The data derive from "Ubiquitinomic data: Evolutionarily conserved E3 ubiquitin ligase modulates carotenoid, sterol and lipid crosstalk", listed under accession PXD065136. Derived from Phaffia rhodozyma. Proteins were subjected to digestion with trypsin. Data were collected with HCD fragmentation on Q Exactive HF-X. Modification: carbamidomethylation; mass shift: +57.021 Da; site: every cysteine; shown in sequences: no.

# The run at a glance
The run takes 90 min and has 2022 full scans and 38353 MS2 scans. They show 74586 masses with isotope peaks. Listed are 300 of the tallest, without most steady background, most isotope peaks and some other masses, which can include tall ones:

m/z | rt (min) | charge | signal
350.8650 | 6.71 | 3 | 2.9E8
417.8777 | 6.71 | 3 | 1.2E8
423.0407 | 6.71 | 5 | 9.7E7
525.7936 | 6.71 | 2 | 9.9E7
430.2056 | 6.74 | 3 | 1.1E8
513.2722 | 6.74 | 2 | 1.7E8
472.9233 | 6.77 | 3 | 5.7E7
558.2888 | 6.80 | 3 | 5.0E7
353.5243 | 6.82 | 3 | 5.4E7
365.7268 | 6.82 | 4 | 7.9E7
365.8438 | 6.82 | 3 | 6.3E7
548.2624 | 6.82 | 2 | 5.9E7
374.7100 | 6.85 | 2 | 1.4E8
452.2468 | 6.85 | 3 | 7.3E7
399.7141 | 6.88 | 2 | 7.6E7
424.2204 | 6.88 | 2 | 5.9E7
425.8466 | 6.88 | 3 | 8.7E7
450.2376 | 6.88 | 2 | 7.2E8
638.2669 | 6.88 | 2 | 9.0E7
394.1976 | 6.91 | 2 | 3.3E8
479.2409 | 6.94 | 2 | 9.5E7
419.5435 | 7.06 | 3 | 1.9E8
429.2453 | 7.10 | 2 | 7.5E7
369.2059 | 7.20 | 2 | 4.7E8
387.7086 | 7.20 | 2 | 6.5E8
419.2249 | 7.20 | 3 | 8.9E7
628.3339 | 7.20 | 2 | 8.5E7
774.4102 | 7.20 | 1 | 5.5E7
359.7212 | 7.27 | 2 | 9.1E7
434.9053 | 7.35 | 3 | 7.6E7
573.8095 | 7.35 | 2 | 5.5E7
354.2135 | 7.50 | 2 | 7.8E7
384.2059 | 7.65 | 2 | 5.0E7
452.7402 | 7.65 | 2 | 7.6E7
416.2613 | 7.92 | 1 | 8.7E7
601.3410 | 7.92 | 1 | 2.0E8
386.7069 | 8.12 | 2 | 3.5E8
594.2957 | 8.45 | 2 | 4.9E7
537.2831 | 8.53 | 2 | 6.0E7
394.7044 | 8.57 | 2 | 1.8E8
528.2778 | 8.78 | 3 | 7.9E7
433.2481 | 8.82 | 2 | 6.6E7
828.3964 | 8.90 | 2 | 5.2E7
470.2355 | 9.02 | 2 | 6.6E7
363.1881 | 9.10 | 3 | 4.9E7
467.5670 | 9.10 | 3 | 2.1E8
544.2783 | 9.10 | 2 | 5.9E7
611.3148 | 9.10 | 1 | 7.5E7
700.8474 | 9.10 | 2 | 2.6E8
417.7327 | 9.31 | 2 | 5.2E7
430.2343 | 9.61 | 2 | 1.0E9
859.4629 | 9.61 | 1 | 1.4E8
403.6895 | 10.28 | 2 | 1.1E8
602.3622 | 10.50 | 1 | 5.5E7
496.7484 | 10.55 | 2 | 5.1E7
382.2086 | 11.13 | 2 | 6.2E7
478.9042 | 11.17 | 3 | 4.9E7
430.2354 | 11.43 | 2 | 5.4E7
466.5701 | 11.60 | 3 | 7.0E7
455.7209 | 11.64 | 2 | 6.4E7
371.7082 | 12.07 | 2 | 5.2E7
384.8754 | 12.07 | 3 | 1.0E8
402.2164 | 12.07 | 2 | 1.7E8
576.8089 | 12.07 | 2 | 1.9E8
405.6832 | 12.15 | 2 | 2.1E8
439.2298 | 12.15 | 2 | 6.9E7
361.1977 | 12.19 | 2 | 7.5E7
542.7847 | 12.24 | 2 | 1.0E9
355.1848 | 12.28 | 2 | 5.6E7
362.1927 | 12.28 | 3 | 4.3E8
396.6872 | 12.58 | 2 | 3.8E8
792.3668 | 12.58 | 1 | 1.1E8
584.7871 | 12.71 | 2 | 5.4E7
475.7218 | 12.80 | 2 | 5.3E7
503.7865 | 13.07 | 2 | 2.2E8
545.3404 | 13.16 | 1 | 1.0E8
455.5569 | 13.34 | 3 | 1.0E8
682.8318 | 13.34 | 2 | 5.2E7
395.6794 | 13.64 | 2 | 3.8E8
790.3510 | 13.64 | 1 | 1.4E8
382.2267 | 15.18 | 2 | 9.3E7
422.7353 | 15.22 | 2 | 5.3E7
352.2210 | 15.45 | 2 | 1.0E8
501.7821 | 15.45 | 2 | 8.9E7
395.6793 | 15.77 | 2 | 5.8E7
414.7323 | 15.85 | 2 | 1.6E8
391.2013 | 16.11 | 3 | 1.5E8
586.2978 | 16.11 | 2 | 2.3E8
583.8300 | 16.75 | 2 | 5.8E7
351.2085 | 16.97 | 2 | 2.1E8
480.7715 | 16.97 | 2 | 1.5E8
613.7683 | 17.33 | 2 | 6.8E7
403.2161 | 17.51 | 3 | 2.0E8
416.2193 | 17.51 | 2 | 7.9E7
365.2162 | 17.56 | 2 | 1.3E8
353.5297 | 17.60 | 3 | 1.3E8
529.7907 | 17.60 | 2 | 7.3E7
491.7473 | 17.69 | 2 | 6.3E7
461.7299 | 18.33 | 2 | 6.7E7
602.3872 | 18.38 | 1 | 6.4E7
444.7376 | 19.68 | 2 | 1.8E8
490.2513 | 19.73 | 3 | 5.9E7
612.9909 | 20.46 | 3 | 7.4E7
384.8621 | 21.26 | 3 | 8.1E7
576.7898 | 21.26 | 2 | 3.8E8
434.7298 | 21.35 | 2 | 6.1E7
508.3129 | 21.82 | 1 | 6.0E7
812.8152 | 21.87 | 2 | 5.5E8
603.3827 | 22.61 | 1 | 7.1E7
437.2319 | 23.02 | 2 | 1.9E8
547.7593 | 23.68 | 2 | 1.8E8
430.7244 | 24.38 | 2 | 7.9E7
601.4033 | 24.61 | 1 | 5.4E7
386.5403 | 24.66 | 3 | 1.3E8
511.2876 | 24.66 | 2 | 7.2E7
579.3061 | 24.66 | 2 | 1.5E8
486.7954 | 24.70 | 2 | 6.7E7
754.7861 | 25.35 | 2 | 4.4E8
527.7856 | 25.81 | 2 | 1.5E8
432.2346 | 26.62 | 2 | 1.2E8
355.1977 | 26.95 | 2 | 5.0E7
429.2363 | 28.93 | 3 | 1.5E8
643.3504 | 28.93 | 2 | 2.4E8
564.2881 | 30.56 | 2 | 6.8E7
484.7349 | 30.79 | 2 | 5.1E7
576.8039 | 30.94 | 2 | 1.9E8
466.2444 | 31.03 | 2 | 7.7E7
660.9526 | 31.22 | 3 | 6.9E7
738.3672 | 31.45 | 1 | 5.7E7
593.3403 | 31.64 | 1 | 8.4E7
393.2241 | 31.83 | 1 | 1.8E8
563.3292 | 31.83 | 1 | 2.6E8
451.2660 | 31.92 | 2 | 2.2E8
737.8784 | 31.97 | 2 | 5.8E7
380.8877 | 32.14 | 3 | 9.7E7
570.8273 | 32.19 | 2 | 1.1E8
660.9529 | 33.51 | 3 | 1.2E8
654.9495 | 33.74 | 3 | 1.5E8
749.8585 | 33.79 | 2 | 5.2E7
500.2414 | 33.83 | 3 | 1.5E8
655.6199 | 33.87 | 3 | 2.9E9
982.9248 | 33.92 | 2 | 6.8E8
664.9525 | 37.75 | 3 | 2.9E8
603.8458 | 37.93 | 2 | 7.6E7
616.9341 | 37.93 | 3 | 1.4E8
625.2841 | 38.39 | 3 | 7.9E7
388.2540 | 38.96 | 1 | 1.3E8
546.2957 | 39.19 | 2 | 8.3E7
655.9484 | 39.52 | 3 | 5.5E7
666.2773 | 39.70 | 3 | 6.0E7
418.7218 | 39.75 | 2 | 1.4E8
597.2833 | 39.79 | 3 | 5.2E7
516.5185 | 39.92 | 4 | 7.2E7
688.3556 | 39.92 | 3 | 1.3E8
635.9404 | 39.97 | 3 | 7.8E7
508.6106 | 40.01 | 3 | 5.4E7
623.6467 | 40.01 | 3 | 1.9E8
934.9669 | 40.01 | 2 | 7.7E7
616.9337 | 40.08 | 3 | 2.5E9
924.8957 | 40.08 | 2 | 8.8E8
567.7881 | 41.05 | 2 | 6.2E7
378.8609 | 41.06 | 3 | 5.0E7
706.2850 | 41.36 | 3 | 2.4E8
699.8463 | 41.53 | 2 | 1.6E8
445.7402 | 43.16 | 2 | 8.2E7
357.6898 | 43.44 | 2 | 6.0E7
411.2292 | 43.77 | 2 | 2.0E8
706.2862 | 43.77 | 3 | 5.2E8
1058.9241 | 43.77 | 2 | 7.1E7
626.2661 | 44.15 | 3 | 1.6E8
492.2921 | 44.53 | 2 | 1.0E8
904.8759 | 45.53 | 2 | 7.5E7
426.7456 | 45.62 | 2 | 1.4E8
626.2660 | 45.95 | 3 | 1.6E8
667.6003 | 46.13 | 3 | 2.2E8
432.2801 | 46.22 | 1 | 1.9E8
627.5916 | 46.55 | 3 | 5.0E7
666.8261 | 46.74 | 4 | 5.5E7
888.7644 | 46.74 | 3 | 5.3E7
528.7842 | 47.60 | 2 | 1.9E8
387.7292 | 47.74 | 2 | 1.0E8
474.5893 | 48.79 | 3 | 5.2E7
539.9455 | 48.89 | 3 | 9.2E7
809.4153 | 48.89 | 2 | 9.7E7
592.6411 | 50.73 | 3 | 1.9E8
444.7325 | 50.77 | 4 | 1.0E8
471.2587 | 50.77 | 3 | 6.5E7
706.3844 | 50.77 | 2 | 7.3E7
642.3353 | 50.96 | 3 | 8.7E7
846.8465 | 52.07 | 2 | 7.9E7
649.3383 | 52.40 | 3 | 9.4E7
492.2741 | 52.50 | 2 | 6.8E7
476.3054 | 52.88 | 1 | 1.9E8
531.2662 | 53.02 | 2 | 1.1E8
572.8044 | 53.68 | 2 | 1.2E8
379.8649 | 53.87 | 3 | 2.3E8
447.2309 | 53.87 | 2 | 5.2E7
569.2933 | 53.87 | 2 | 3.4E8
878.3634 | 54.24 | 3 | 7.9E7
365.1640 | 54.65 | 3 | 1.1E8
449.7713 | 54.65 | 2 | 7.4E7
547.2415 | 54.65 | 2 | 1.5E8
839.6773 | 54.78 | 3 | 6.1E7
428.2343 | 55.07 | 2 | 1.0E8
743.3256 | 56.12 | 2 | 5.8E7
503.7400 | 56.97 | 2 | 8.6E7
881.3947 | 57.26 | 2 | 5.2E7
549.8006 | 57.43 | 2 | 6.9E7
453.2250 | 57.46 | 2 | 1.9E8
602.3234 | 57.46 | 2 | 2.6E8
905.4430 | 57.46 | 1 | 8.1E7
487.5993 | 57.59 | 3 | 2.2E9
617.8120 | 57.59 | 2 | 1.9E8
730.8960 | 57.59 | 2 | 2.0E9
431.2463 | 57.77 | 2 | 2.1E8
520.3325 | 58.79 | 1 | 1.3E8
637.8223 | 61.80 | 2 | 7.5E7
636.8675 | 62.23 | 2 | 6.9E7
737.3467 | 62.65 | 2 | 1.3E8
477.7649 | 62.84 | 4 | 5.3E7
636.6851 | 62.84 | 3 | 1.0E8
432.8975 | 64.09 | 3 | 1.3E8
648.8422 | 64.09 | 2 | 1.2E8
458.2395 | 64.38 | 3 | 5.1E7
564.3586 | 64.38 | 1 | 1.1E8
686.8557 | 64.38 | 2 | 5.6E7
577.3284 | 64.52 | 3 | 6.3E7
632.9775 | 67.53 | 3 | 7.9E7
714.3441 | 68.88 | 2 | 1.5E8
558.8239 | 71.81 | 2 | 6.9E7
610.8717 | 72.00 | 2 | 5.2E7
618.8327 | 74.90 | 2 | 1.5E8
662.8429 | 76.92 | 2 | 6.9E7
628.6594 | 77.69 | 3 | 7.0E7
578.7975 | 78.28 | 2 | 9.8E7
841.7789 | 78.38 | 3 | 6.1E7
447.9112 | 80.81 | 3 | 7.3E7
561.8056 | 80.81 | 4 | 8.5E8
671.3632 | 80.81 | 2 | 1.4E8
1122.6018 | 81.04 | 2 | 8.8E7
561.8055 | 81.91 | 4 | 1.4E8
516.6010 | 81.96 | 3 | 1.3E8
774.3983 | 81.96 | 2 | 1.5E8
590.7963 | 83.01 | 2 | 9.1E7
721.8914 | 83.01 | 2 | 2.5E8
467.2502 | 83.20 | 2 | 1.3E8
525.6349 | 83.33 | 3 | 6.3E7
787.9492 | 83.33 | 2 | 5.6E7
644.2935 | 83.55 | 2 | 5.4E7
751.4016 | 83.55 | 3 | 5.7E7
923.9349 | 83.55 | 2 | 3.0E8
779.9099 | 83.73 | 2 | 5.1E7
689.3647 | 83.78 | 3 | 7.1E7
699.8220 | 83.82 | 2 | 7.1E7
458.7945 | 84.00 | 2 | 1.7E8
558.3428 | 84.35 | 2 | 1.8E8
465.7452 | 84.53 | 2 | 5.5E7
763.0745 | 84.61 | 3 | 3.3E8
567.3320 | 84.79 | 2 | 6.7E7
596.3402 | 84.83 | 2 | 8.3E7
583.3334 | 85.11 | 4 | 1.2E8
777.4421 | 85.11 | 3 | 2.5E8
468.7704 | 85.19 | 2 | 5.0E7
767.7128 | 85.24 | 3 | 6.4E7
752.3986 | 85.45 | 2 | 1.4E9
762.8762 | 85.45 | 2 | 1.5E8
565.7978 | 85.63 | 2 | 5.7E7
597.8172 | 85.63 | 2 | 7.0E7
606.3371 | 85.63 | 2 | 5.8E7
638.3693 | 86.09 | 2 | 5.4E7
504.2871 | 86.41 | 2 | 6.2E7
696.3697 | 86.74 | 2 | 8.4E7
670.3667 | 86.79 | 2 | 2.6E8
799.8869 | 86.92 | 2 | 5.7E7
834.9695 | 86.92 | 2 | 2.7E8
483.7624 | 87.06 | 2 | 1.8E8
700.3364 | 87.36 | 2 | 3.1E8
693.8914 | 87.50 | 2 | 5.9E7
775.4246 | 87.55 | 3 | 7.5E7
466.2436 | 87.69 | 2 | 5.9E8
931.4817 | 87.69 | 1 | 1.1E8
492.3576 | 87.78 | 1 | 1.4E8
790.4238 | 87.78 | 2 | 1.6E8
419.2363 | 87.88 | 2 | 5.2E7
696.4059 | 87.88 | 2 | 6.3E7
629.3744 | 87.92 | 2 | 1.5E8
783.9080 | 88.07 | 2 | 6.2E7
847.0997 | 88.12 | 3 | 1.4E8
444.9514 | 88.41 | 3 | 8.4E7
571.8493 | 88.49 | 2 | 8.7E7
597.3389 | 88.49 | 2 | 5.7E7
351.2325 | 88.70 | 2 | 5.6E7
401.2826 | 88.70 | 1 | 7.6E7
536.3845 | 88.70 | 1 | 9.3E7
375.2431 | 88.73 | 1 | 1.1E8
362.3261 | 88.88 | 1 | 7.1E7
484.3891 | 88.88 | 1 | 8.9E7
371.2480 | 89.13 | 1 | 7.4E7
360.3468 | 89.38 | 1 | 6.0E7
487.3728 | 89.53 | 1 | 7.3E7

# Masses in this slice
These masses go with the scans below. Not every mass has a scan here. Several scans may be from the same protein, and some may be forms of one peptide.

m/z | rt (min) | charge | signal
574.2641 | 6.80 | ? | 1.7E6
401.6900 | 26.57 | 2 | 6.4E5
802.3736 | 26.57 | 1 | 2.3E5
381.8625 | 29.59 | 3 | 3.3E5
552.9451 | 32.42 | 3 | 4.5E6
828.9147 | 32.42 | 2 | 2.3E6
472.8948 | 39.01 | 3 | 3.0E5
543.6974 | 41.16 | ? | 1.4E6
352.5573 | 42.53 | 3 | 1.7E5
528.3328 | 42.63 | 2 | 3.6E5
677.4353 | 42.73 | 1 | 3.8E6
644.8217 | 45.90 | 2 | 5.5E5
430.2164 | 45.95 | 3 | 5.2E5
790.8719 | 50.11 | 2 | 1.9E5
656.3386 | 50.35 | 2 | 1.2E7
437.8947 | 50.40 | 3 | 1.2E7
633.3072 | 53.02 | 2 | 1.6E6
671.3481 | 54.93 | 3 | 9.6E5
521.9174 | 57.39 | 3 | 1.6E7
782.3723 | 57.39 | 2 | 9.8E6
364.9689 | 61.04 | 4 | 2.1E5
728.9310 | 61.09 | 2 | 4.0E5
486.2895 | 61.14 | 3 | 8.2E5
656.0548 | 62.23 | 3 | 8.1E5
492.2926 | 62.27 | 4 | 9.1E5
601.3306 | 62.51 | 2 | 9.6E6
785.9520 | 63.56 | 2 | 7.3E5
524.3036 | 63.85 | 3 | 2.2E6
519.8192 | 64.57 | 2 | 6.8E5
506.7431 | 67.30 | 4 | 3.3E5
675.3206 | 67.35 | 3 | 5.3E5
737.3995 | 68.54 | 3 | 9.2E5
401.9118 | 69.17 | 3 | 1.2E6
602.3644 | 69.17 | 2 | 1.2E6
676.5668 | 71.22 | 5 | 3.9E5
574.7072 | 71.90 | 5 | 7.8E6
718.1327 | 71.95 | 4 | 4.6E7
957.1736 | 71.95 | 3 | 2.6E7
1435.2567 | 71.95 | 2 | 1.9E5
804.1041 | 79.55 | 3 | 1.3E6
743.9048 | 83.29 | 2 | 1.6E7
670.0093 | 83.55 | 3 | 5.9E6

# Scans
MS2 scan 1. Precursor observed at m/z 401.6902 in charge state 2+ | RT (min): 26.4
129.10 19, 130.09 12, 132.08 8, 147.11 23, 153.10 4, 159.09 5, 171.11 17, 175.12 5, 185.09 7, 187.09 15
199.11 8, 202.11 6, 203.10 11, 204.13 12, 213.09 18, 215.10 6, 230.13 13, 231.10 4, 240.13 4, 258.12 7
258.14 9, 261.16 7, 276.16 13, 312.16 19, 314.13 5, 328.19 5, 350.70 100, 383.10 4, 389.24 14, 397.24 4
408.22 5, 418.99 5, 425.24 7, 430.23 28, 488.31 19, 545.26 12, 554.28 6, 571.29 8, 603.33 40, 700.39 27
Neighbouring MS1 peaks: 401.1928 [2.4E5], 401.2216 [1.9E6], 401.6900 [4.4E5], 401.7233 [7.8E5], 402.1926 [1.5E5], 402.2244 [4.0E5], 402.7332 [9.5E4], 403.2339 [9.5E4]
Peak labels:
y1 +K	147.11
y2 +G	204.13
y4 +PE	430.23
y5 +D	545.26
b2 +AW	258.12
y1-H2O	129.10
y1-NH3	130.09
a2	230.13
imm W	159.09
Sequence: AWDPEGK, 0.98
Likely co-fragmented peptide: TPDVLEK (2+), giving b2 199.11, y2 276.16, b3 314.13, y3 389.24, y4 488.31, y5 603.33, y6 700.39

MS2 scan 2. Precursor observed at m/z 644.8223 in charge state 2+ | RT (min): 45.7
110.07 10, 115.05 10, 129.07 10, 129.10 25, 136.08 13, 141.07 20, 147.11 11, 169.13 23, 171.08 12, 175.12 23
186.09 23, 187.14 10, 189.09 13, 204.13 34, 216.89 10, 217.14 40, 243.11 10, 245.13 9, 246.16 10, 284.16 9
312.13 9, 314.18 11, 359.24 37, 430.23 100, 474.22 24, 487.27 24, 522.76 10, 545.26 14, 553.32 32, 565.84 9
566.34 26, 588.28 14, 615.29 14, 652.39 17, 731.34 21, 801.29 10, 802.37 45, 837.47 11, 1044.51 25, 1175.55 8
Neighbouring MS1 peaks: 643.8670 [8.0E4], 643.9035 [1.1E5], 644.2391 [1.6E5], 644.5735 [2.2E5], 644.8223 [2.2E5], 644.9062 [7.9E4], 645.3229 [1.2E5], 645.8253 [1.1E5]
Compared with scan 1, the neutral mass is about 486.26 Da heavier. Recurring here: scan 1's y1, y2, y4 and y5.
Peak labels:
y1 +K	147.11
y2 +G	204.13
y4 +PE	430.23
y5 +D	545.26
y6 +W	731.34
y7 +A	802.37
y8 +K(gg)	1044.51
y8²⁺	522.76
y9 +M	1175.55
y9²⁺	588.28
b2 +IM	245.13
b3 +K(gg)	487.27
y1-H2O	129.10
a2	217.14
int K(gg)A	314.18
int K(gg)AWD	615.29
Sequence: IMK(gg)AWDPEGK, 0.99

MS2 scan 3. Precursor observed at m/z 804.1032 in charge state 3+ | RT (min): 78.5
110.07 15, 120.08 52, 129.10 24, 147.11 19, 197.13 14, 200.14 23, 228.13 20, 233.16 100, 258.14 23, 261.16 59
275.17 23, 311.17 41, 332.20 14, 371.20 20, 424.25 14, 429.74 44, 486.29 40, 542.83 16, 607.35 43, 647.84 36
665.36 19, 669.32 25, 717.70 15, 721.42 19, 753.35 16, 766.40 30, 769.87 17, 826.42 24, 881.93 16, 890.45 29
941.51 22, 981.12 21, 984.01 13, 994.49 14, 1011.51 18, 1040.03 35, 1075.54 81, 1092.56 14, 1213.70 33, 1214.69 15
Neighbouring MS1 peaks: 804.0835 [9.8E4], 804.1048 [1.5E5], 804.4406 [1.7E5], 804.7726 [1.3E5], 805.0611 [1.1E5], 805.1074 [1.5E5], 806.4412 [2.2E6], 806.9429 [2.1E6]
Peak labels:
b7	721.42
b8²⁺ +H	429.74
b9²⁺ +I	486.29
b10²⁺ +L	542.83
b11 +E	1213.70
b11²⁺	607.35
b16²⁺	941.51
int PVN	311.17
int PVNI	424.25
int PK(gg)EEA	669.32
imm H	110.07
Sequence: KPLPDAVHILEPK(gg)EEAPVNIS, 0.85 or another sequence or form, 0.15

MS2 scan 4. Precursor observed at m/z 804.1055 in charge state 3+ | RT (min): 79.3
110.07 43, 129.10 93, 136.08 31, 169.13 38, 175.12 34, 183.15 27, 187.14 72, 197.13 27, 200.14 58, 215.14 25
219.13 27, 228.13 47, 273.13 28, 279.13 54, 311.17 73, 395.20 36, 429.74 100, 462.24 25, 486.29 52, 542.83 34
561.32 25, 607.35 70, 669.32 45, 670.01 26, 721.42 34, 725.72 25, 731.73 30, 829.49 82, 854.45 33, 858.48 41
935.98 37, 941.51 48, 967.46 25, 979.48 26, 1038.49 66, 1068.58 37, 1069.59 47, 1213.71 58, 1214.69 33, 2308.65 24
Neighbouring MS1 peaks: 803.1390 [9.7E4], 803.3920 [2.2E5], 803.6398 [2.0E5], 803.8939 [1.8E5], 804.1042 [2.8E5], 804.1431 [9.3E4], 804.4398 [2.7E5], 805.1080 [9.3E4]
The same precursor as scan 3. The peaks in common include that scan's b7, b8²⁺, b9²⁺, b10²⁺, b11²⁺ and b16²⁺.
Peak labels:
y2 +IS	219.13
b7	721.42
b8 +H	858.48
b8²⁺	429.74
b9²⁺ +I	486.29
b10²⁺ +L	542.83
b11²⁺ +E	607.35
b16²⁺	941.51
int PVN	311.17
int PK(gg)EEA	669.32
imm H	110.07
Sequence: KPLPDAVHILEPK(gg)EEAPVNIS, 0.90

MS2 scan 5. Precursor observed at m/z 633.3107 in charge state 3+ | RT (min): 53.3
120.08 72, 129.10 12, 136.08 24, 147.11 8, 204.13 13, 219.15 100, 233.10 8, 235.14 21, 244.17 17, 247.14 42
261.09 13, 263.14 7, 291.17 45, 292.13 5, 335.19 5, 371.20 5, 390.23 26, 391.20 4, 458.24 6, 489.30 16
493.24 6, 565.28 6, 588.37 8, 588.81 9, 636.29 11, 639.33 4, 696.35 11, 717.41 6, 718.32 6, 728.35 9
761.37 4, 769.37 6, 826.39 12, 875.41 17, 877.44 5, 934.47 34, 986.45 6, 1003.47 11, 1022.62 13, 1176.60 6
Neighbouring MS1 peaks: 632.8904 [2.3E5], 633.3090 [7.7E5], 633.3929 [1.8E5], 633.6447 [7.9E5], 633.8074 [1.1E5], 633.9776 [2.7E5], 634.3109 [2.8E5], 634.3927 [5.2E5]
Peak labels:
y1 +K	147.11
y2 +G	204.13
y3 +S	291.17
y4 +V	390.23
y5 +V	489.30
y6 +V	588.37
y7 +E	717.41
y8 +C	877.44
y9 +G	934.47
y10 +K(gg)	1176.60
y10²⁺	588.81
y13²⁺ +SGA	696.35
y15²⁺ +ME	826.39
b2 +FV	247.14
y1-H2O	129.10
b9-H2O	1003.47
a2	219.15
int ME-CO	233.10
int ME	261.09
int GAK(gg)	371.20
int SGAK(gg)	458.24
imm F	120.08
Sequence: FVMESGAK(gg)GCEVVVSGK, 0.99
Likely co-fragmented peptide: VYQFYTETSK (2+), giving b2 263.14, y3 335.19, b3 391.20, y5 565.28, y6 728.35, y7 875.41

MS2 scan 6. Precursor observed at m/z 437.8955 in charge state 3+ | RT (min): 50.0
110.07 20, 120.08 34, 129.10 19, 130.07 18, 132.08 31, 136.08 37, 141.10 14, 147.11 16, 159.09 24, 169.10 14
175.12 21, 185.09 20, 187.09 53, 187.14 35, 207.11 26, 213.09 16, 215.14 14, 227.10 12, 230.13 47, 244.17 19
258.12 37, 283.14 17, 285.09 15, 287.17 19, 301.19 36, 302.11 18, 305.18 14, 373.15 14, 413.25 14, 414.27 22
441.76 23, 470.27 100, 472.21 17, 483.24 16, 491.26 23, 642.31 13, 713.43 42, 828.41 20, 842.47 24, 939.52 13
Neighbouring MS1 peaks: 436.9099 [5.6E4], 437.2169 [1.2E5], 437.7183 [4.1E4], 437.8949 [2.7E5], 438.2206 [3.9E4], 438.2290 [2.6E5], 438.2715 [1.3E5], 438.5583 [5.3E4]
Against scan 1, the neutral mass is about 509.30 Da heavier. Recurring here: scan 1's b2 and y1. Moved by the same mass: that scan's y2 to 713.43 (y6 here), y4 to 939.52 (y8 here).
Peak labels:
y1 +K	147.11
y2 +P	244.17
y3 +G	301.19
y4 +L	414.27
y6 +GK(gg)	713.43
y7 +E	842.47
y8 +P	939.52
y8²⁺	470.27
b2 +AW	258.12
b3 +D	373.15
y1-H2O	129.10
a2	230.13
imm W	159.09
Sequence: AWDPEGK(gg)LGPK, 0.99

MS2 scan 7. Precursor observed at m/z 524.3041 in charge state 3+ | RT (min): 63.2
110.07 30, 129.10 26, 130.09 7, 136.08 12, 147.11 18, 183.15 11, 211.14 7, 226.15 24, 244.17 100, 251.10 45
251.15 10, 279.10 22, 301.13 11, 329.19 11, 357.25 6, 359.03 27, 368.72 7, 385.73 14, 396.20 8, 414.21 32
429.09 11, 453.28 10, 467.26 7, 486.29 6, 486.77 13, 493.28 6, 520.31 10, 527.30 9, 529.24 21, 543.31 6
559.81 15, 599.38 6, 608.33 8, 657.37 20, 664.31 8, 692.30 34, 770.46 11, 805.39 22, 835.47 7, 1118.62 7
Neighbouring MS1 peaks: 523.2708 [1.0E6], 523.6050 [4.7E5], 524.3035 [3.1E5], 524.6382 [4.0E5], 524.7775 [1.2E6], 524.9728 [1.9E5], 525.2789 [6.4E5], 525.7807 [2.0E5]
Peak labels:
y1 +K	147.11
y2 +P	244.17
y4 +LE	486.29
y5 +I	599.38
y6²⁺ +H	368.72
y10	1118.62
y10²⁺	559.81
b3 +K(gg)PL	453.28
b7	835.47
b8²⁺ +H	486.77
b9²⁺ +I	543.31
y1-H2O	129.10
y1-NH3	130.09
y2-H2O	226.15
int HILE	493.28
imm H	110.07
Sequence: K(gg)PLPDAVHILEPK, 0.99
Likely co-fragmented peptide: DYLHYIPK (2+), giving b2 279.10, y3 357.25, y4 520.31, b4 529.24, y5 657.37, b5 692.30, y6 770.46, b6 805.39

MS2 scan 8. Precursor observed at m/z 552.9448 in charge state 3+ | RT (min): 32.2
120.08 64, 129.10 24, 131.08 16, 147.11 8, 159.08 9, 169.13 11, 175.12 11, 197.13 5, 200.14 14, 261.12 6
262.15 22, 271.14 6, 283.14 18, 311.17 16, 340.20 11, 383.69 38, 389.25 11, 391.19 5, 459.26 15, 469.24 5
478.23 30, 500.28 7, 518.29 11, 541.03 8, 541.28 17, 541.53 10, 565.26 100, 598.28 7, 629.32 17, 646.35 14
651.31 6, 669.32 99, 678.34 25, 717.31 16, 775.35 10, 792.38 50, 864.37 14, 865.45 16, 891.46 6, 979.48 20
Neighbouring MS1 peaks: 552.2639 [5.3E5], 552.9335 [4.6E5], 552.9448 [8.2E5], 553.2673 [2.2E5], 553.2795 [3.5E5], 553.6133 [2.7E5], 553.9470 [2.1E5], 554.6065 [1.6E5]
Peak labels:
y1 +R	175.12
y2 +S	262.15
y3 +E	391.19
y4 +S	478.23
y5 +S	565.26
y6 +I	678.34
y7 +N	792.38
y8 +V	891.46
b2 +PK(gg)	340.20
b3 +E	469.24
b4 +E	598.28
b5 +A	669.32
b6²⁺ +P	383.69
b7 +V	865.45
b8 +N	979.48
y7-NH3	775.35
b5-H2O	651.31
int PV-CO	169.13
int PV	197.13
int PVN	311.17
Sequence: PK(gg)EEAPVNISSESR, 0.99

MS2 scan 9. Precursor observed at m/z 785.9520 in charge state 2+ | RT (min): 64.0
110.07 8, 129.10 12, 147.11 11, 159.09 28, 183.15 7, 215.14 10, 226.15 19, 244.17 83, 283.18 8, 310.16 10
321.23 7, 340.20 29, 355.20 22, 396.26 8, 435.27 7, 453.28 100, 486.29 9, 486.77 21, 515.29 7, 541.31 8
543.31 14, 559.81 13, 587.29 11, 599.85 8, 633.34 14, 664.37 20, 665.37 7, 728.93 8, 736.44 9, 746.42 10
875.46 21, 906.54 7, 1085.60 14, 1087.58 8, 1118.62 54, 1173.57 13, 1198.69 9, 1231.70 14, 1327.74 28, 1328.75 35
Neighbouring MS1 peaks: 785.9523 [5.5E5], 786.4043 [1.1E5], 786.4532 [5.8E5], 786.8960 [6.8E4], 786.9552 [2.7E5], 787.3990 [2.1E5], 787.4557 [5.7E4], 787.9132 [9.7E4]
The same neutral mass as scan 7, in a different charge state. Recurring here: that scan's b3, b8²⁺, b9²⁺, y1, y2, y4, y10 and y10²⁺.
Peak labels:
y1 +K	147.11
y2 +P	244.17
y4 +LE	486.29
y6 +HI	736.44
y8 +AV	906.54
y10 +PD	1118.62
y10²⁺	559.81
y11 +L	1231.70
y12 +P	1328.75
b2 +K(gg)P	340.20
b3 +L	453.28
b5 +PD	665.37
b8²⁺ +AVH	486.77
b9 +I	1085.60
b9²⁺	543.31
b10 +L	1198.69
b10²⁺	599.85
b11 +E	1327.74
b11²⁺	664.37
y1-H2O	129.10
y2-H2O	226.15
y3-H2O	355.20
b3-H2O	435.27
int PDAVHI	633.34
imm H	110.07
Sequence: K(gg)PLPDAVHILEPK, 0.99

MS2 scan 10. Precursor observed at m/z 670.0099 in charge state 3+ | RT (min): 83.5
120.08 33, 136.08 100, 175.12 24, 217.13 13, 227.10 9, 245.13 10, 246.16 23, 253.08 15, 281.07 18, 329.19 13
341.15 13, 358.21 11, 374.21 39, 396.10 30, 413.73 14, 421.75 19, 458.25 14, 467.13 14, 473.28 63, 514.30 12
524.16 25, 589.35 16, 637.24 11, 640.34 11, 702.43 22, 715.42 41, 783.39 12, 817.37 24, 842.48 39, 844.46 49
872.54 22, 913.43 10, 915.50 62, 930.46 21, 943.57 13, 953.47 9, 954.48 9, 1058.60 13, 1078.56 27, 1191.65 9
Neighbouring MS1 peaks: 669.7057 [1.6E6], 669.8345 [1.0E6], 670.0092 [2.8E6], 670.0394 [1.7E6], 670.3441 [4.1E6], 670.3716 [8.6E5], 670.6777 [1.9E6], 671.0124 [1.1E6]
Peak labels:
y1 +R	175.12
y2 +A	246.16
y3 +Q	374.21
y4 +V	473.28
y5 +K(gg)	715.42
y5²⁺	358.21
y6 +E	844.46
y7 +A	915.50
y7²⁺	458.25
y8 +Y	1078.56
y9 +L	1191.65
b2 +FP	245.13
b7	817.37
b8 +L	930.46
y6-H2O²⁺	413.73
b8-NH3	913.43
a2	217.13
int PE	227.10
int PEN	341.15
imm F	120.08
imm Y	136.08
Sequence: FPENSLELYAEK(gg)VQAR, 0.99

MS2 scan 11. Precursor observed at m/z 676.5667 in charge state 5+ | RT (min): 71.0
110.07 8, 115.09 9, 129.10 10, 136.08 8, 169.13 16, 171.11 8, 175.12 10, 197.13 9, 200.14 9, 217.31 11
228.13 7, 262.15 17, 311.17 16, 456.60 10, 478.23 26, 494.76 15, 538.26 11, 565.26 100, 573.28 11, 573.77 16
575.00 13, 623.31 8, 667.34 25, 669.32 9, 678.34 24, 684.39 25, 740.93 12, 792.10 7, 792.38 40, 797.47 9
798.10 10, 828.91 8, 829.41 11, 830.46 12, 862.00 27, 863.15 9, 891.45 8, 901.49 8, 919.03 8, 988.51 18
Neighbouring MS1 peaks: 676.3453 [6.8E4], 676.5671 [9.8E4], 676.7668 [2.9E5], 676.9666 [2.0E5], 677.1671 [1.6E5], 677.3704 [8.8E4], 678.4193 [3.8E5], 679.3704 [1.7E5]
Peak labels:
y1 +R	175.12
y2 +S	262.15
y4 +SE	478.23
y5 +S	565.26
y6 +I	678.34
y7 +N	792.38
y8 +V	891.45
y9 +P	988.51
y9²⁺	494.76
y14²⁺	828.91
b2 +LG	171.11
b12²⁺	684.39
b12³⁺	456.60
b13²⁺ +I	740.93
b14²⁺ +L	797.47
b15²⁺ +E	862.00
b15³⁺	575.00
b22³⁺	863.15
int PV-CO	169.13
int PV	197.13
int NI-CO	200.14
int NI	228.13
int PVN	311.17
int PK(gg)EEA	669.32
imm H	110.07
y14²⁺ iso1	829.41
Sequence: LGPK(gg)KPLPDAVHILEPK(gg)EEAPVNISSESR, 0.20 or LGPKK(gg)PLPDAVHILEPK(gg)EEAPVNISSESR, 0.15 or another sequence or form, 0.65
Positional isomers that this scan does not fully resolve.

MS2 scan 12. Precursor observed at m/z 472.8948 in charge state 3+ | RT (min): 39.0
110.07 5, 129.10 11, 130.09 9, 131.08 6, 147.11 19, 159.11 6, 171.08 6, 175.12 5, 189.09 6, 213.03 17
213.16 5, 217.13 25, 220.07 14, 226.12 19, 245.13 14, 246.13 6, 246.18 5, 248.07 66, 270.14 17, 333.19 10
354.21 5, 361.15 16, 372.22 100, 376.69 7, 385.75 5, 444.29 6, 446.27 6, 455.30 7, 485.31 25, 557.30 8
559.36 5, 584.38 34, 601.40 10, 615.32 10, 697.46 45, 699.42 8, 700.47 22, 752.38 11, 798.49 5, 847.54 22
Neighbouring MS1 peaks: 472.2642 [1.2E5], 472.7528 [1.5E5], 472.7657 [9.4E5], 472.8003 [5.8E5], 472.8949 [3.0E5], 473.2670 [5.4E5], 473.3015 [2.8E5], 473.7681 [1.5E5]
Peak labels:
y1 +R	175.12
y6	615.32
y7 +H	752.38
y7²⁺	376.69
a2	189.09
imm H	110.07
Sequence: TDGFMIHSGQPAR, 0.60 or another sequence or form, 0.40

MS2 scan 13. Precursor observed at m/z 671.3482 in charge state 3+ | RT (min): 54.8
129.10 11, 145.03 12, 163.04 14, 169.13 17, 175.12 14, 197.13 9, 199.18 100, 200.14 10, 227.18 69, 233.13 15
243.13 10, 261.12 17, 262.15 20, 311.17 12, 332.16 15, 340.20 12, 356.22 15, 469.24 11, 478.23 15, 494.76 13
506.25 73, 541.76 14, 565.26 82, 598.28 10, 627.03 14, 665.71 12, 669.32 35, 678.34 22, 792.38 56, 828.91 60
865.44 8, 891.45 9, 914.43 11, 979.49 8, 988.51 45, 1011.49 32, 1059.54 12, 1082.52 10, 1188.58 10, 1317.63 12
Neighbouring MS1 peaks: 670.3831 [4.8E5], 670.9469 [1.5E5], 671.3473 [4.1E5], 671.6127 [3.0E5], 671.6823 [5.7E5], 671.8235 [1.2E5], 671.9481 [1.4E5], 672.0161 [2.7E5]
Compared with scan 8, this peptide measures about 355.21 Da heavier. The peaks in common include that scan's y1, y2, y4, y5, y6, y7 and y8.
Peak labels:
y1 +R	175.12
y2 +S	262.15
y4 +SE	478.23
y5 +S	565.26
y6 +I	678.34
y7 +N	792.38
y8 +V	891.45
y9 +P	988.51
y9²⁺	494.76
y10 +A	1059.54
y11 +E	1188.58
y12 +E	1317.63
y14²⁺ +PK(gg)	828.91
b2 +IL	227.18
b3 +E	356.22
a2	199.18
int PV-CO	169.13
int PV	197.13
int LE	243.13
int PVN	311.17
int PK(gg)	340.20
int EPK(gg)	469.24
int EPK(gg)E	598.28
int PK(gg)EEA	669.32
Sequence: ILEPK(gg)EEAPVNISSESR, 0.99

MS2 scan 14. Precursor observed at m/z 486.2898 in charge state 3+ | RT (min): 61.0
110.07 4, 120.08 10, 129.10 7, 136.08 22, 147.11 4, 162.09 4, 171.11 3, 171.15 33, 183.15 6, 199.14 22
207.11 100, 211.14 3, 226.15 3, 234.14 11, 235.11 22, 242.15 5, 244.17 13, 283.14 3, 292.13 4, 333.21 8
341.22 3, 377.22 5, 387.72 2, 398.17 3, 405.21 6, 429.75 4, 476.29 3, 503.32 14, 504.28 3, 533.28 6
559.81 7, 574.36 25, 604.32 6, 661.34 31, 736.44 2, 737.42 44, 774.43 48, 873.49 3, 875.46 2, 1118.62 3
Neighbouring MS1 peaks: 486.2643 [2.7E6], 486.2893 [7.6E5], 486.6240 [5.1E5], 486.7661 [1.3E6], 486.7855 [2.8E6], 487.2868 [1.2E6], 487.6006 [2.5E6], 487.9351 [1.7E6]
Relative to scan 9, this peptide measures about 114.04 Da lighter. Shared peaks include scan 9's y1, y2, y6, y10 and y10²⁺. Shifted by that mass, divided by the ion's charge: that scan's b2 to 226.15, b8²⁺ to 429.75.
Peak labels:
y1 +K	147.11
y2 +P	244.17
y6	736.44
y10	1118.62
y10²⁺	559.81
b2 +KP	226.15
b8²⁺	429.75
y1-H2O	129.10
imm H	110.07
Sequence: KPLPDAVHILEPK, 0.90
Likely co-fragmented peptide: SFYAGLVSK (2+), giving y2 234.14, b2 235.11, y3 333.21, b3 398.17, y5 503.32, y6 574.36, y7 737.42

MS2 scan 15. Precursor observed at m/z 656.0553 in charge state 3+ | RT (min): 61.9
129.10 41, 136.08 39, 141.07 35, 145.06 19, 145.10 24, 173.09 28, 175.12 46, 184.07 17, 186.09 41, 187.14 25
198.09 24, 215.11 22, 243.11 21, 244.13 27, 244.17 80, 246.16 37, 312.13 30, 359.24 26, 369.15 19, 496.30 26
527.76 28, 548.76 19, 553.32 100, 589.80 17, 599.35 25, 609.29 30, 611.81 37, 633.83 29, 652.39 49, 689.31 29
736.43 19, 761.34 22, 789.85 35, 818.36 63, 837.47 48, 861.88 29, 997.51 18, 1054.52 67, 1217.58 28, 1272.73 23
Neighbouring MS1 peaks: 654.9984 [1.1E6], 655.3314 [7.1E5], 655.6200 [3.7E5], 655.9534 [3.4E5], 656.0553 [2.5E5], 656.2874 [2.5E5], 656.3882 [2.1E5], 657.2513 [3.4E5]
Peak labels:
y2 +PK	244.17
y6	736.43
y15³⁺	599.35
y1-H2O	129.10
Sequence: LGPK(gg)KPLPDAVHILEPK, 0.50 or LGPKK(gg)PLPDAVHILEPK, 0.10 or another sequence or form, 0.40
Positional isomers that this scan does not fully resolve.
Likely co-fragmented peptide: GGAGSGGGSCYGCGQVGHLAR (3+), giving y1 175.12, b3 186.09, b4 243.11, y2 246.16, y3 359.24, y4 496.30, y5 553.32, y6 652.39, y8 837.47, y10 1054.52, y11 1217.58

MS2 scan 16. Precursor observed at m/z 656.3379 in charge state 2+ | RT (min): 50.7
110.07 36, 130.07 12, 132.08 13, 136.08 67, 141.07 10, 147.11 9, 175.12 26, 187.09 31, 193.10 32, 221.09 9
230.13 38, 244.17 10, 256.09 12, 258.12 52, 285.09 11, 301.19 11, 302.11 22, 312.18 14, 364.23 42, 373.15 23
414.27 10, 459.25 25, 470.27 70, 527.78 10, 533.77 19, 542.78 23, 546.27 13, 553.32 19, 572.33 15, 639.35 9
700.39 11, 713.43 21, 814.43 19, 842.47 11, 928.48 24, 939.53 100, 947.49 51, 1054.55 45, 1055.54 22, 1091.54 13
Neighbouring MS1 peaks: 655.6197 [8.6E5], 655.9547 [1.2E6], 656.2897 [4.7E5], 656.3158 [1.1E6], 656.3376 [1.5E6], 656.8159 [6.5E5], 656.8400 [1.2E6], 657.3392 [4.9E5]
Same neutral mass as scan 6, in a different charge state. Recurring here: that scan's y1, y2, y3, y4, y6, y7, y8 and y8²⁺.
Peak labels:
y1 +K	147.11
y2 +P	244.17
y3 +G	301.19
y4 +L	414.27
y6 +GK(gg)	713.43
y7 +E	842.47
y8 +P	939.53
y8²⁺	470.27
y9 +D	1054.55
y9²⁺	527.78
b2 +AW	258.12
b3 +D	373.15
a2	230.13
int WD	302.11
int PEGK(gg)L	639.35
Sequence: AWDPEGK(gg)LGPK, 0.99

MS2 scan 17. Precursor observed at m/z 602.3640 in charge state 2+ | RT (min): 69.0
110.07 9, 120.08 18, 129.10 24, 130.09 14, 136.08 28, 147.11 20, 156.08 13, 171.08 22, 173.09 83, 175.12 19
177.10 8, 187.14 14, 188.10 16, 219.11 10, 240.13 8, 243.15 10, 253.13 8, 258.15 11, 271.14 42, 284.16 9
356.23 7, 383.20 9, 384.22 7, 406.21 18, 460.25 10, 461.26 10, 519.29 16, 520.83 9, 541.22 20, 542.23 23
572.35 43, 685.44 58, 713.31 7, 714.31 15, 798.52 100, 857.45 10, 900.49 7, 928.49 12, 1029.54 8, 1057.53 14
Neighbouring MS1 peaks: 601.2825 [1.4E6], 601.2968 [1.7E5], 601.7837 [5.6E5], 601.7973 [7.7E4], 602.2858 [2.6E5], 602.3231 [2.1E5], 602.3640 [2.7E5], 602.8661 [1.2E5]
Peak labels:
y1 +R	175.12
y6	572.35
y7 +L	685.44
y8 +L	798.52
y9²⁺ +K(gg)	520.83
b2 +YK(gg)	406.21
b3 +L	519.29
imm Y	136.08
Sequence: YK(gg)LLGGLAVR, 0.99

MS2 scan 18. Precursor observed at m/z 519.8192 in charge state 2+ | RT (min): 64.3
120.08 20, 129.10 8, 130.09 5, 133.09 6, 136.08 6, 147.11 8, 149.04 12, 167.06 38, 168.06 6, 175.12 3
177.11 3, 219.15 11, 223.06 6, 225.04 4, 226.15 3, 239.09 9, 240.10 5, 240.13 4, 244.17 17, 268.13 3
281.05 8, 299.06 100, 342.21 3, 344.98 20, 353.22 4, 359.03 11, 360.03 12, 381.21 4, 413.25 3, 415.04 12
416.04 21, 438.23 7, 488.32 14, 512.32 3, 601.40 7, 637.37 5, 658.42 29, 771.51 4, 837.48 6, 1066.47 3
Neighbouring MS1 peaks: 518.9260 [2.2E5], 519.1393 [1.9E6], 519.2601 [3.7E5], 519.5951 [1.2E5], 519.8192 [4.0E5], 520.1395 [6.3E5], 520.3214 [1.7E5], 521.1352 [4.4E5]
Peak labels:
y1 +K	147.11
y3 +K(gg)V	488.32
y4 +I	601.40
y5 +G	658.42
y6 +L	771.51
b3 +(pyro)-QGV	268.13
b4 +L	381.21
b5 +G	438.23
y1-H2O	129.10
y1-NH3	130.09
a3	240.13
a4	353.22
Sequence: (pyro)-QGVLGIK(gg)VK, 0.99

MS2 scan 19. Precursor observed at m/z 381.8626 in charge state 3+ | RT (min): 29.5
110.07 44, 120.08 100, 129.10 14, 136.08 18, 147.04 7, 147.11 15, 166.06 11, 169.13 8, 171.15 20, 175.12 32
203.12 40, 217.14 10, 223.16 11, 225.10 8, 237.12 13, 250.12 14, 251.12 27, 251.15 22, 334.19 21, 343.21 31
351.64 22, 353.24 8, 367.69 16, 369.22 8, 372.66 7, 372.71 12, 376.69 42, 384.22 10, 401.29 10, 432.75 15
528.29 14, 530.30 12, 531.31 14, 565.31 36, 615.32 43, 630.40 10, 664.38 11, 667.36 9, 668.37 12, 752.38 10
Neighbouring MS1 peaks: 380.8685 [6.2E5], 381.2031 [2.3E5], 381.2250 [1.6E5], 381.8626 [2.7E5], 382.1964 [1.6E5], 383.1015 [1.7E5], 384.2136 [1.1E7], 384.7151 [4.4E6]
Peak labels:
y1 +R	175.12
y3 +PA	343.21
y5 +GQ	528.29
y6 +S	615.32
y7 +H	752.38
y7²⁺	376.69
y7-H2O²⁺	367.69
a2	251.12
int IH-CO	223.16
int HS	225.10
int IH	251.15
imm H	110.07
imm F	120.08
Sequence: FMIHSGQPAR, 0.99

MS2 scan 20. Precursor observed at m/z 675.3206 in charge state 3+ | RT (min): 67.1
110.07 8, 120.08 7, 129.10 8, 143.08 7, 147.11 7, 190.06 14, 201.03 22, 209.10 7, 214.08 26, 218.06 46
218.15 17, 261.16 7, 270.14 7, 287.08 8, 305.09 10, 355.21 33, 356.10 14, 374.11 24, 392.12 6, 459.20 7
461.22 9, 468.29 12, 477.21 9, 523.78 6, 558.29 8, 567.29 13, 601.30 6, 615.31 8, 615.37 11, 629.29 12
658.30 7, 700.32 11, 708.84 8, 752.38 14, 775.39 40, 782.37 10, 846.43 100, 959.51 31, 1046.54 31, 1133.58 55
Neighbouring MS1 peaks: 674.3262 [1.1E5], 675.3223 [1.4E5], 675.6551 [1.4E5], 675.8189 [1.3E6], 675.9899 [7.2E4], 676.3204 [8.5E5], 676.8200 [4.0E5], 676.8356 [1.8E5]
Peak labels:
y7	752.38
y13²⁺	708.84
y14²⁺ +F	782.37
b3 +SMK(gg)	461.22
y13-NH3²⁺	700.32
imm H	110.07
imm F	120.08
Sequence: SMK(gg)FTDGFMIHSGQPAR, 0.90
Likely co-fragmented peptide: GCSSIACFLHAK (2+), giving y1 147.11, b2 218.06, y2 218.15, b3 305.09, y3 355.21, b4 392.12, y4 468.29, y6 775.39, y7 846.43, y8 959.51, y9 1046.54, y10 1133.58

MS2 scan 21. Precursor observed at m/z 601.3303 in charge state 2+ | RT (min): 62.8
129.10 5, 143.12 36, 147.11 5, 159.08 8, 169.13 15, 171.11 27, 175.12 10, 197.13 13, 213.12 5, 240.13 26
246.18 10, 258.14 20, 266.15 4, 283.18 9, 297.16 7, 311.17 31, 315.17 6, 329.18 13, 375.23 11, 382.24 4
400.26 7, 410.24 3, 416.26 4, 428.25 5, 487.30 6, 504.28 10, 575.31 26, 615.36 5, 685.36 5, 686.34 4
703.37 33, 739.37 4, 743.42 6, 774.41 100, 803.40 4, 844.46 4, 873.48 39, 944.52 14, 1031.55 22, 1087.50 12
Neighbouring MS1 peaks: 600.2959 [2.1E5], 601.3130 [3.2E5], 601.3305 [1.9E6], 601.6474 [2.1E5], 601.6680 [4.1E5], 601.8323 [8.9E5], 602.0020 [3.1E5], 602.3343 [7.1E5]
Peak labels:
y1 +R	175.12
y3 +SL	375.23
y4 +E	504.28
y5 +A	575.31
y6 +Q	703.37
y7 +A	774.41
y8 +V	873.48
y9 +A	944.52
y10 +S	1031.55
b2 +GL	171.11
b3 +S	258.14
b4 +A	329.18
b5 +V	428.25
y6-H2O	685.36
y6-NH3	686.34
b3-H2O	240.13
b4-H2O	311.17
b5-H2O	410.24
a2	143.12
a5	400.26
int SA	159.08
Sequence: GLSAVAQAESLR, 0.99

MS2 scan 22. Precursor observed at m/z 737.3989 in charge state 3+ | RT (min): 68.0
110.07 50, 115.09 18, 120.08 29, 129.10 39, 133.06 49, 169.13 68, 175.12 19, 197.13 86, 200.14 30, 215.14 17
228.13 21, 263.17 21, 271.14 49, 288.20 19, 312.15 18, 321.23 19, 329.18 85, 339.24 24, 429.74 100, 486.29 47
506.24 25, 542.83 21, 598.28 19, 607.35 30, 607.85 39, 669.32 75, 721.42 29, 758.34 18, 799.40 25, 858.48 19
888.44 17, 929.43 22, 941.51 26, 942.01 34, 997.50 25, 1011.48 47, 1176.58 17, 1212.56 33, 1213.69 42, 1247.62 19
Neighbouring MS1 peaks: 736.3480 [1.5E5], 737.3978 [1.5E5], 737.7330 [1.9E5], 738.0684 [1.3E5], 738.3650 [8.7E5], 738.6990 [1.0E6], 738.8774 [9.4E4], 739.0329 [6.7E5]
Compared with scan 3, this peptide measures about 200.11 Da lighter. The peaks in common include scan 3's b7, b8²⁺, b9²⁺, b10²⁺, b11, b11²⁺ and b16²⁺.
Peak labels:
y1 +N	133.06
y3 +PV	329.18
y8	997.50
b3 +KPL	339.24
b7	721.42
b8 +H	858.48
b8²⁺	429.74
b9²⁺ +I	486.29
b10²⁺ +L	542.83
b11 +E	1213.69
b11²⁺	607.35
b16²⁺	941.51
y3-NH3	312.15
b3-H2O	321.23
int PV-CO	169.13
int PV	197.13
int EPK(gg)E	598.28
int PK(gg)EEA	669.32
imm H	110.07
b11²⁺ iso1	607.85
b16²⁺ iso1	942.01
Sequence: KPLPDAVHILEPK(gg)EEAPVN, 0.90

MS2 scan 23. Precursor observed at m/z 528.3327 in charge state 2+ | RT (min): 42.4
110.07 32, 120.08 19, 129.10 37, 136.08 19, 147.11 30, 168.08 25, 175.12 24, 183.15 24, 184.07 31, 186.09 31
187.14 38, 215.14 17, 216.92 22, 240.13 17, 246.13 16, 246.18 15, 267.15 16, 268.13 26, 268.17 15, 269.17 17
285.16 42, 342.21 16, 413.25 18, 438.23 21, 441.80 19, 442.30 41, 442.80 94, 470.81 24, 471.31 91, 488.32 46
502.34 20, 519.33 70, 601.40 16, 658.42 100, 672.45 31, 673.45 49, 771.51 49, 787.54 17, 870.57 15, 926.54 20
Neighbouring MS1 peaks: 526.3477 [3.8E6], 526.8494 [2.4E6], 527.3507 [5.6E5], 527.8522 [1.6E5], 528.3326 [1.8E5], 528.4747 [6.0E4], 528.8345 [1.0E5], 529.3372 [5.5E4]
Compared with scan 18, this peptide measures about 17.03 Da heavier. The peaks in common include that scan's y1, y3, y4, y5 and y6. Shifted by that mass: that scan's b3 to 285.16.
Peak labels:
y1 +K	147.11
y2 +V	246.18
y3 +K(gg)	488.32
y4 +I	601.40
y5 +G	658.42
y6 +L	771.51
y7 +V	870.57
b2 +QG	186.09
b3 +V	285.16
y1-H2O	129.10
b2-H2O	168.08
b3-H2O	267.15
b3-NH3	268.13
b5-NH3	438.23
p-H2O²⁺	519.33
int GIK(gg)	413.25
Sequence: QGVLGIK(gg)VK, 0.99

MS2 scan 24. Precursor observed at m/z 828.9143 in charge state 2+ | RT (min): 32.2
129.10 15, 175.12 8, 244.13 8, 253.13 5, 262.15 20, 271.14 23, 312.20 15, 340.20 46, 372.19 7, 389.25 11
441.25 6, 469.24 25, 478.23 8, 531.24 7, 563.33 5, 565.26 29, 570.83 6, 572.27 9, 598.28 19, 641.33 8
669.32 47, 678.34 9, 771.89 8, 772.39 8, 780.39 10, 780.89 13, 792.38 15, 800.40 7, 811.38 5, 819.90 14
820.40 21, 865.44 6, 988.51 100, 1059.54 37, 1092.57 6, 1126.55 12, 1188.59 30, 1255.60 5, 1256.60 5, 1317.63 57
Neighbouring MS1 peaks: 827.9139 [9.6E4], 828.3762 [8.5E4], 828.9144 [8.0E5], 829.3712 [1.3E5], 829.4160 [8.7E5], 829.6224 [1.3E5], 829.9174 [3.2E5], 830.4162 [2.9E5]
Same neutral mass as scan 8, in a different charge state and at about the same time. Recurring here: scan 8's b5, b7, y1, y2, y4, y5, y6 and y7.
Peak labels:
y1 +R	175.12
y2 +S	262.15
y4 +SE	478.23
y5 +S	565.26
y6 +I	678.34
y7 +N	792.38
y9 +PV	988.51
y10 +A	1059.54
y11 +E	1188.59
y12 +E	1317.63
y13²⁺ +K(gg)	780.39
b2 +PK(gg)	340.20
b3 +E	469.24
b4 +E	598.28
b5 +A	669.32
b7 +PV	865.44
b9 +NI	1092.57
a2	312.20
a3	441.25
a5	641.33
p-H2O²⁺	819.90
p-NH3²⁺	820.40
int K(gg)E	372.19
int K(gg)EEA	572.27
y13²⁺ iso1	780.89
Sequence: PK(gg)EEAPVNISSESR, 0.99

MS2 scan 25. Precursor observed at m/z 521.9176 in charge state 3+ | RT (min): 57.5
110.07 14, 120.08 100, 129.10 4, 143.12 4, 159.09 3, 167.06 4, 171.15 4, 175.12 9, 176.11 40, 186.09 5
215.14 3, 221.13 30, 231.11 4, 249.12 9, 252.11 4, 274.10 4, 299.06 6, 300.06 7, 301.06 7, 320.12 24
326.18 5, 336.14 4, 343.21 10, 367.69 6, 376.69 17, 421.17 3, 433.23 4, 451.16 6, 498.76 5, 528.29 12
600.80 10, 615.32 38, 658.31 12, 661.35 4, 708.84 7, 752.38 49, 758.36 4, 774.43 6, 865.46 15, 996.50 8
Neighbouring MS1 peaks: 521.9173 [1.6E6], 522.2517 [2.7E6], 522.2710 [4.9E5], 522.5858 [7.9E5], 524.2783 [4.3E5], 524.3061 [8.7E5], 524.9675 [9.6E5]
Against scan 19, this peptide measures about 420.17 Da heavier. The peaks in common include scan 19's y1, y3, y5, y6, y7 and y7²⁺.
Peak labels:
y1 +R	175.12
y3 +PA	343.21
y5 +GQ	528.29
y6 +S	615.32
y7 +H	752.38
y7²⁺	376.69
y8 +I	865.46
y8²⁺	433.23
y9 +M	996.50
y9²⁺	498.76
y11²⁺ +GF	600.80
y12²⁺ +D	658.31
y13²⁺ +T	708.84
b2 +FT	249.12
b4 +DG	421.17
y3-NH3	326.18
y7-H2O²⁺	367.69
b2-H2O	231.11
a2	221.13
int TDG	274.10
int DGF	320.12
int GFM	336.14
int DGFM	451.16
imm H	110.07
imm F	120.08
Sequence: FTDGFMIHSGQPAR, 0.99

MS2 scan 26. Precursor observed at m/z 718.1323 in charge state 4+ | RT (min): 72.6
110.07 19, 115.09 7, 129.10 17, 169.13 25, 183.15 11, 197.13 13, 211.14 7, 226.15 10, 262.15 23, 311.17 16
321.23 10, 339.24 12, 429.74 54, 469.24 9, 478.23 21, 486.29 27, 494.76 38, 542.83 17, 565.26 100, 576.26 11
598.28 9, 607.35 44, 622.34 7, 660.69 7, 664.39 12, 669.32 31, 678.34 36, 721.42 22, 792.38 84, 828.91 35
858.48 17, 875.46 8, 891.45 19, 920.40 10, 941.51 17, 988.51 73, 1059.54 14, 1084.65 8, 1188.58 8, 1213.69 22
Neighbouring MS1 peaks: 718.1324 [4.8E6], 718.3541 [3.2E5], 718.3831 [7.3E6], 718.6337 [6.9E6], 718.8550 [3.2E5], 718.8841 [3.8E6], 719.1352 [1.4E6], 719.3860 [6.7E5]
Against scan 4, this peptide measures about 459.21 Da heavier. Shared peaks include that scan's b7, b8, b8²⁺, b9²⁺, b10²⁺, b11²⁺ and b16²⁺. Shifted by that mass: scan 4's y2 to 678.34 (y6 here).
Peak labels:
y2 +SR	262.15
y4 +SE	478.23
y5 +S	565.26
y6 +I	678.34
y7 +N	792.38
y8 +V	891.45
y9 +P	988.51
y9²⁺	494.76
y10 +A	1059.54
y11 +E	1188.58
y14²⁺ +PK(gg)E	828.91
b2 +KP	226.15
b3 +L	339.24
b7	721.42
b8 +H	858.48
b8²⁺	429.74
b9²⁺ +I	486.29
b10 +L	1084.65
b10²⁺	542.83
b11 +E	1213.69
b11²⁺	607.35
b16²⁺	941.51
b3-H2O	321.23
int PV-CO	169.13
int PL-CO	183.15
int PV	197.13
int PL	211.14
int PVN	311.17
int EPK(gg)	469.24
int EPK(gg)E	598.28
int PK(gg)EEA	669.32
imm H	110.07
Sequence: KPLPDAVHILEPK(gg)EEAPVNISSESR, 0.99

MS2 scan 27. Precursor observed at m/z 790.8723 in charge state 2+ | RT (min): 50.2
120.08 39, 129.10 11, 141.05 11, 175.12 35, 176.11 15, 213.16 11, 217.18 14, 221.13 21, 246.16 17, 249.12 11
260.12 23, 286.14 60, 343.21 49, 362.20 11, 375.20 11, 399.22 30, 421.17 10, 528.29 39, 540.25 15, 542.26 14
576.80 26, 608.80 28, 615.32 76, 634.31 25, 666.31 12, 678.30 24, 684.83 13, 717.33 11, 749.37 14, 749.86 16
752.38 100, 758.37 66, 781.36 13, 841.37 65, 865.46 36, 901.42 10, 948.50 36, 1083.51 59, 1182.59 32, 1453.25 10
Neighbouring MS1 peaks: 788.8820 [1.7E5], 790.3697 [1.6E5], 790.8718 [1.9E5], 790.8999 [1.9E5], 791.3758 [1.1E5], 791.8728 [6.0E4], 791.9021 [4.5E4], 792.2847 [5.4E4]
Peak labels:
y1 +R	175.12
y2 +A	246.16
y3 +P	343.21
y5 +GQ	528.29
y6 +S	615.32
y7 +H	752.38
y8 +I	865.46
y11²⁺ +GFM(ox)	608.80
y12²⁺ +D	666.31
b2 +FT	249.12
b4 +DG	421.17
y9-CH4SO	948.50
y11-CH4SO²⁺	576.80
y12-CH4SO²⁺	634.31
b8-CH4SO	901.42
a2	221.13
p-CH4SO²⁺	758.37
p-H2O²⁺	781.36
imm F	120.08
Sequence: FTDGFM(ox)IHSGQPAR via the M+1 peak, 0.99

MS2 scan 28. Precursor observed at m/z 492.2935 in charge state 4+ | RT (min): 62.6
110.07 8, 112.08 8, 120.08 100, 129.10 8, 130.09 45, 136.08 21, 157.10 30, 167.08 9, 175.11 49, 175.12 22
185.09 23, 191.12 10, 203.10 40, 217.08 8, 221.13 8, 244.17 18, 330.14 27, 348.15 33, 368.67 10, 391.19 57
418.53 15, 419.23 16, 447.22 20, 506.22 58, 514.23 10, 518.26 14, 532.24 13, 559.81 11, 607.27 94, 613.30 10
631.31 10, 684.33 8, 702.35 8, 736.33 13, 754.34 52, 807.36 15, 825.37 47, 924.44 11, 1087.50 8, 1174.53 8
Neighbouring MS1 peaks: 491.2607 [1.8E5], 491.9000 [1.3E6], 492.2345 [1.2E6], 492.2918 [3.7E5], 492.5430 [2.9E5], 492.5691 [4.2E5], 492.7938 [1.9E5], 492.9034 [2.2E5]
Peak labels:
y2 +PK	244.17
y10²⁺	559.81
y1-H2O	129.10
y1-NH3	130.09
imm H	110.07
Sequence: LGPK(gg)KPLPDAVHILEPK, 0.35 or LGPKK(gg)PLPDAVHILEPK, 0.25 or another sequence or form, 0.40
Positional isomers that this scan does not fully resolve.

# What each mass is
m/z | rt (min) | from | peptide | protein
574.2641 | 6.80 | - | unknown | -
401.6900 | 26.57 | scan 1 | AWDPEGK | 40S ribosomal protein S3 (A0A0F7SFI7)
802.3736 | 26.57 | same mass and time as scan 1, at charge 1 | AWDPEGK | 40S ribosomal protein S3 (A0A0F7SFI7)
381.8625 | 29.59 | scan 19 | FMIHSGQPAR | 40S ribosomal protein S3 (A0A0F7SFI7)
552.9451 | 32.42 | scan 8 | PK(gg)EEAPVNISSESR | 40S ribosomal protein S3 (A0A0F7SFI7)
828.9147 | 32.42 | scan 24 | PK(gg)EEAPVNISSESR | 40S ribosomal protein S3 (A0A0F7SFI7)
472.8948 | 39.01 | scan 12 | TDGFMIHSGQPAR (uncertain) | 40S ribosomal protein S3 (A0A0F7SFI7), if the peptide is right
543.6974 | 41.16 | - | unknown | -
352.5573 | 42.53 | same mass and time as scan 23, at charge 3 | QGVLGIK(gg)VK | 40S ribosomal protein S3 (A0A0F7SFI7)
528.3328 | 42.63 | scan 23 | QGVLGIK(gg)VK | 40S ribosomal protein S3 (A0A0F7SFI7)
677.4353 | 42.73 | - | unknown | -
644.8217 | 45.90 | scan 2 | IMK(gg)AWDPEGK | 40S ribosomal protein S3 (A0A0F7SFI7)
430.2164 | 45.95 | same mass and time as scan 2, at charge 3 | IMK(gg)AWDPEGK | 40S ribosomal protein S3 (A0A0F7SFI7)
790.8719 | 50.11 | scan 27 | FTDGFM(ox)IHSGQPAR via the M+1 peak | 40S ribosomal protein S3 (A0A0F7SFI7)
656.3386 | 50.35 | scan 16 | AWDPEGK(gg)LGPK | 40S ribosomal protein S3 (A0A0F7SFI7)
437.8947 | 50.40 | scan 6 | AWDPEGK(gg)LGPK | 40S ribosomal protein S3 (A0A0F7SFI7)
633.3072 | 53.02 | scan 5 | FVMESGAK(gg)GCEVVVSGK | 40S ribosomal protein S3 (A0A0F7SFI7)
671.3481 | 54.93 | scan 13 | ILEPK(gg)EEAPVNISSESR | 40S ribosomal protein S3 (A0A0F7SFI7)
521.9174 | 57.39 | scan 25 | FTDGFMIHSGQPAR | 40S ribosomal protein S3 (A0A0F7SFI7)
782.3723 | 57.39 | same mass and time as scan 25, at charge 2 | FTDGFMIHSGQPAR | 40S ribosomal protein S3 (A0A0F7SFI7)
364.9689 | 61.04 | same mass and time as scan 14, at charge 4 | KPLPDAVHILEPK | 40S ribosomal protein S3 (A0A0F7SFI7)
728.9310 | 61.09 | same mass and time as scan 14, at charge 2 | KPLPDAVHILEPK | 40S ribosomal protein S3 (A0A0F7SFI7)
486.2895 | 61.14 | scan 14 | KPLPDAVHILEPK | 40S ribosomal protein S3 (A0A0F7SFI7)
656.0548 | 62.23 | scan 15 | LGPK(gg)KPLPDAVHILEPK (only a guess) | 40S ribosomal protein S3 (A0A0F7SFI7), if the peptide is right
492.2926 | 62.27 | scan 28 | LGPK(gg)KPLPDAVHILEPK (only a guess) | 40S ribosomal protein S3 (A0A0F7SFI7), if the peptide is right
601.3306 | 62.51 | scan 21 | GLSAVAQAESLR | 40S ribosomal protein S3 (A0A0F7SFI7)
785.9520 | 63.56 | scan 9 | K(gg)PLPDAVHILEPK | 40S ribosomal protein S3 (A0A0F7SFI7)
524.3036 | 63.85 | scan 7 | K(gg)PLPDAVHILEPK | 40S ribosomal protein S3 (A0A0F7SFI7)
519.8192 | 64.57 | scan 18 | (pyro)-QGVLGIK(gg)VK | 40S ribosomal protein S3 (A0A0F7SFI7)
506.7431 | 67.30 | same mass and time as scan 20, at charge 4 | SMK(gg)FTDGFMIHSGQPAR | 40S ribosomal protein S3 (A0A0F7SFI7)
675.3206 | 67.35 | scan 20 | SMK(gg)FTDGFMIHSGQPAR | 40S ribosomal protein S3 (A0A0F7SFI7)
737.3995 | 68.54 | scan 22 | KPLPDAVHILEPK(gg)EEAPVN | 40S ribosomal protein S3 (A0A0F7SFI7)
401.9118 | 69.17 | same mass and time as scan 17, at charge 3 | YK(gg)LLGGLAVR | 40S ribosomal protein S3 (A0A0F7SFI7)
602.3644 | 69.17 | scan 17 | YK(gg)LLGGLAVR | 40S ribosomal protein S3 (A0A0F7SFI7)
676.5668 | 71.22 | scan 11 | LGPK(gg)KPLPDAVHILEPK(gg)EEAPVNISSESR (only a guess) | 40S ribosomal protein S3 (A0A0F7SFI7), if the peptide is right
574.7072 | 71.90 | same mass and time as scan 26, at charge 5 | KPLPDAVHILEPK(gg)EEAPVNISSESR | 40S ribosomal protein S3 (A0A0F7SFI7)
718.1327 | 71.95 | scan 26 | KPLPDAVHILEPK(gg)EEAPVNISSESR | 40S ribosomal protein S3 (A0A0F7SFI7)
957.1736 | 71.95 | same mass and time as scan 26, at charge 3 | KPLPDAVHILEPK(gg)EEAPVNISSESR | 40S ribosomal protein S3 (A0A0F7SFI7)
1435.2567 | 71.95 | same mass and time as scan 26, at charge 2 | KPLPDAVHILEPK(gg)EEAPVNISSESR | 40S ribosomal protein S3 (A0A0F7SFI7)
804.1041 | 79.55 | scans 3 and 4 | KPLPDAVHILEPK(gg)EEAPVNIS | 40S ribosomal protein S3 (A0A0F7SFI7)
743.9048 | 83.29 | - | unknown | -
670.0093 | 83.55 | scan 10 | FPENSLELYAEK(gg)VQAR | 40S ribosomal protein S3 (A0A0F7SFI7)

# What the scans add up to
- Scans 1, 2, 3, 4, 5, 6, 7, 8, 9, 10, 13, 14, 16, 17, 18, 19, 20, 21, 22, 23, 24, 25, 26 and 27: 17 peptides of 40S ribosomal protein S3 (A0A0F7SFI7, Phaffia rhodozyma). These scans cover residues 83-120, 129-145, 153-169 and 183-230 of its 267 residues. Scans 11, 12, 15 and 28 may belong here too.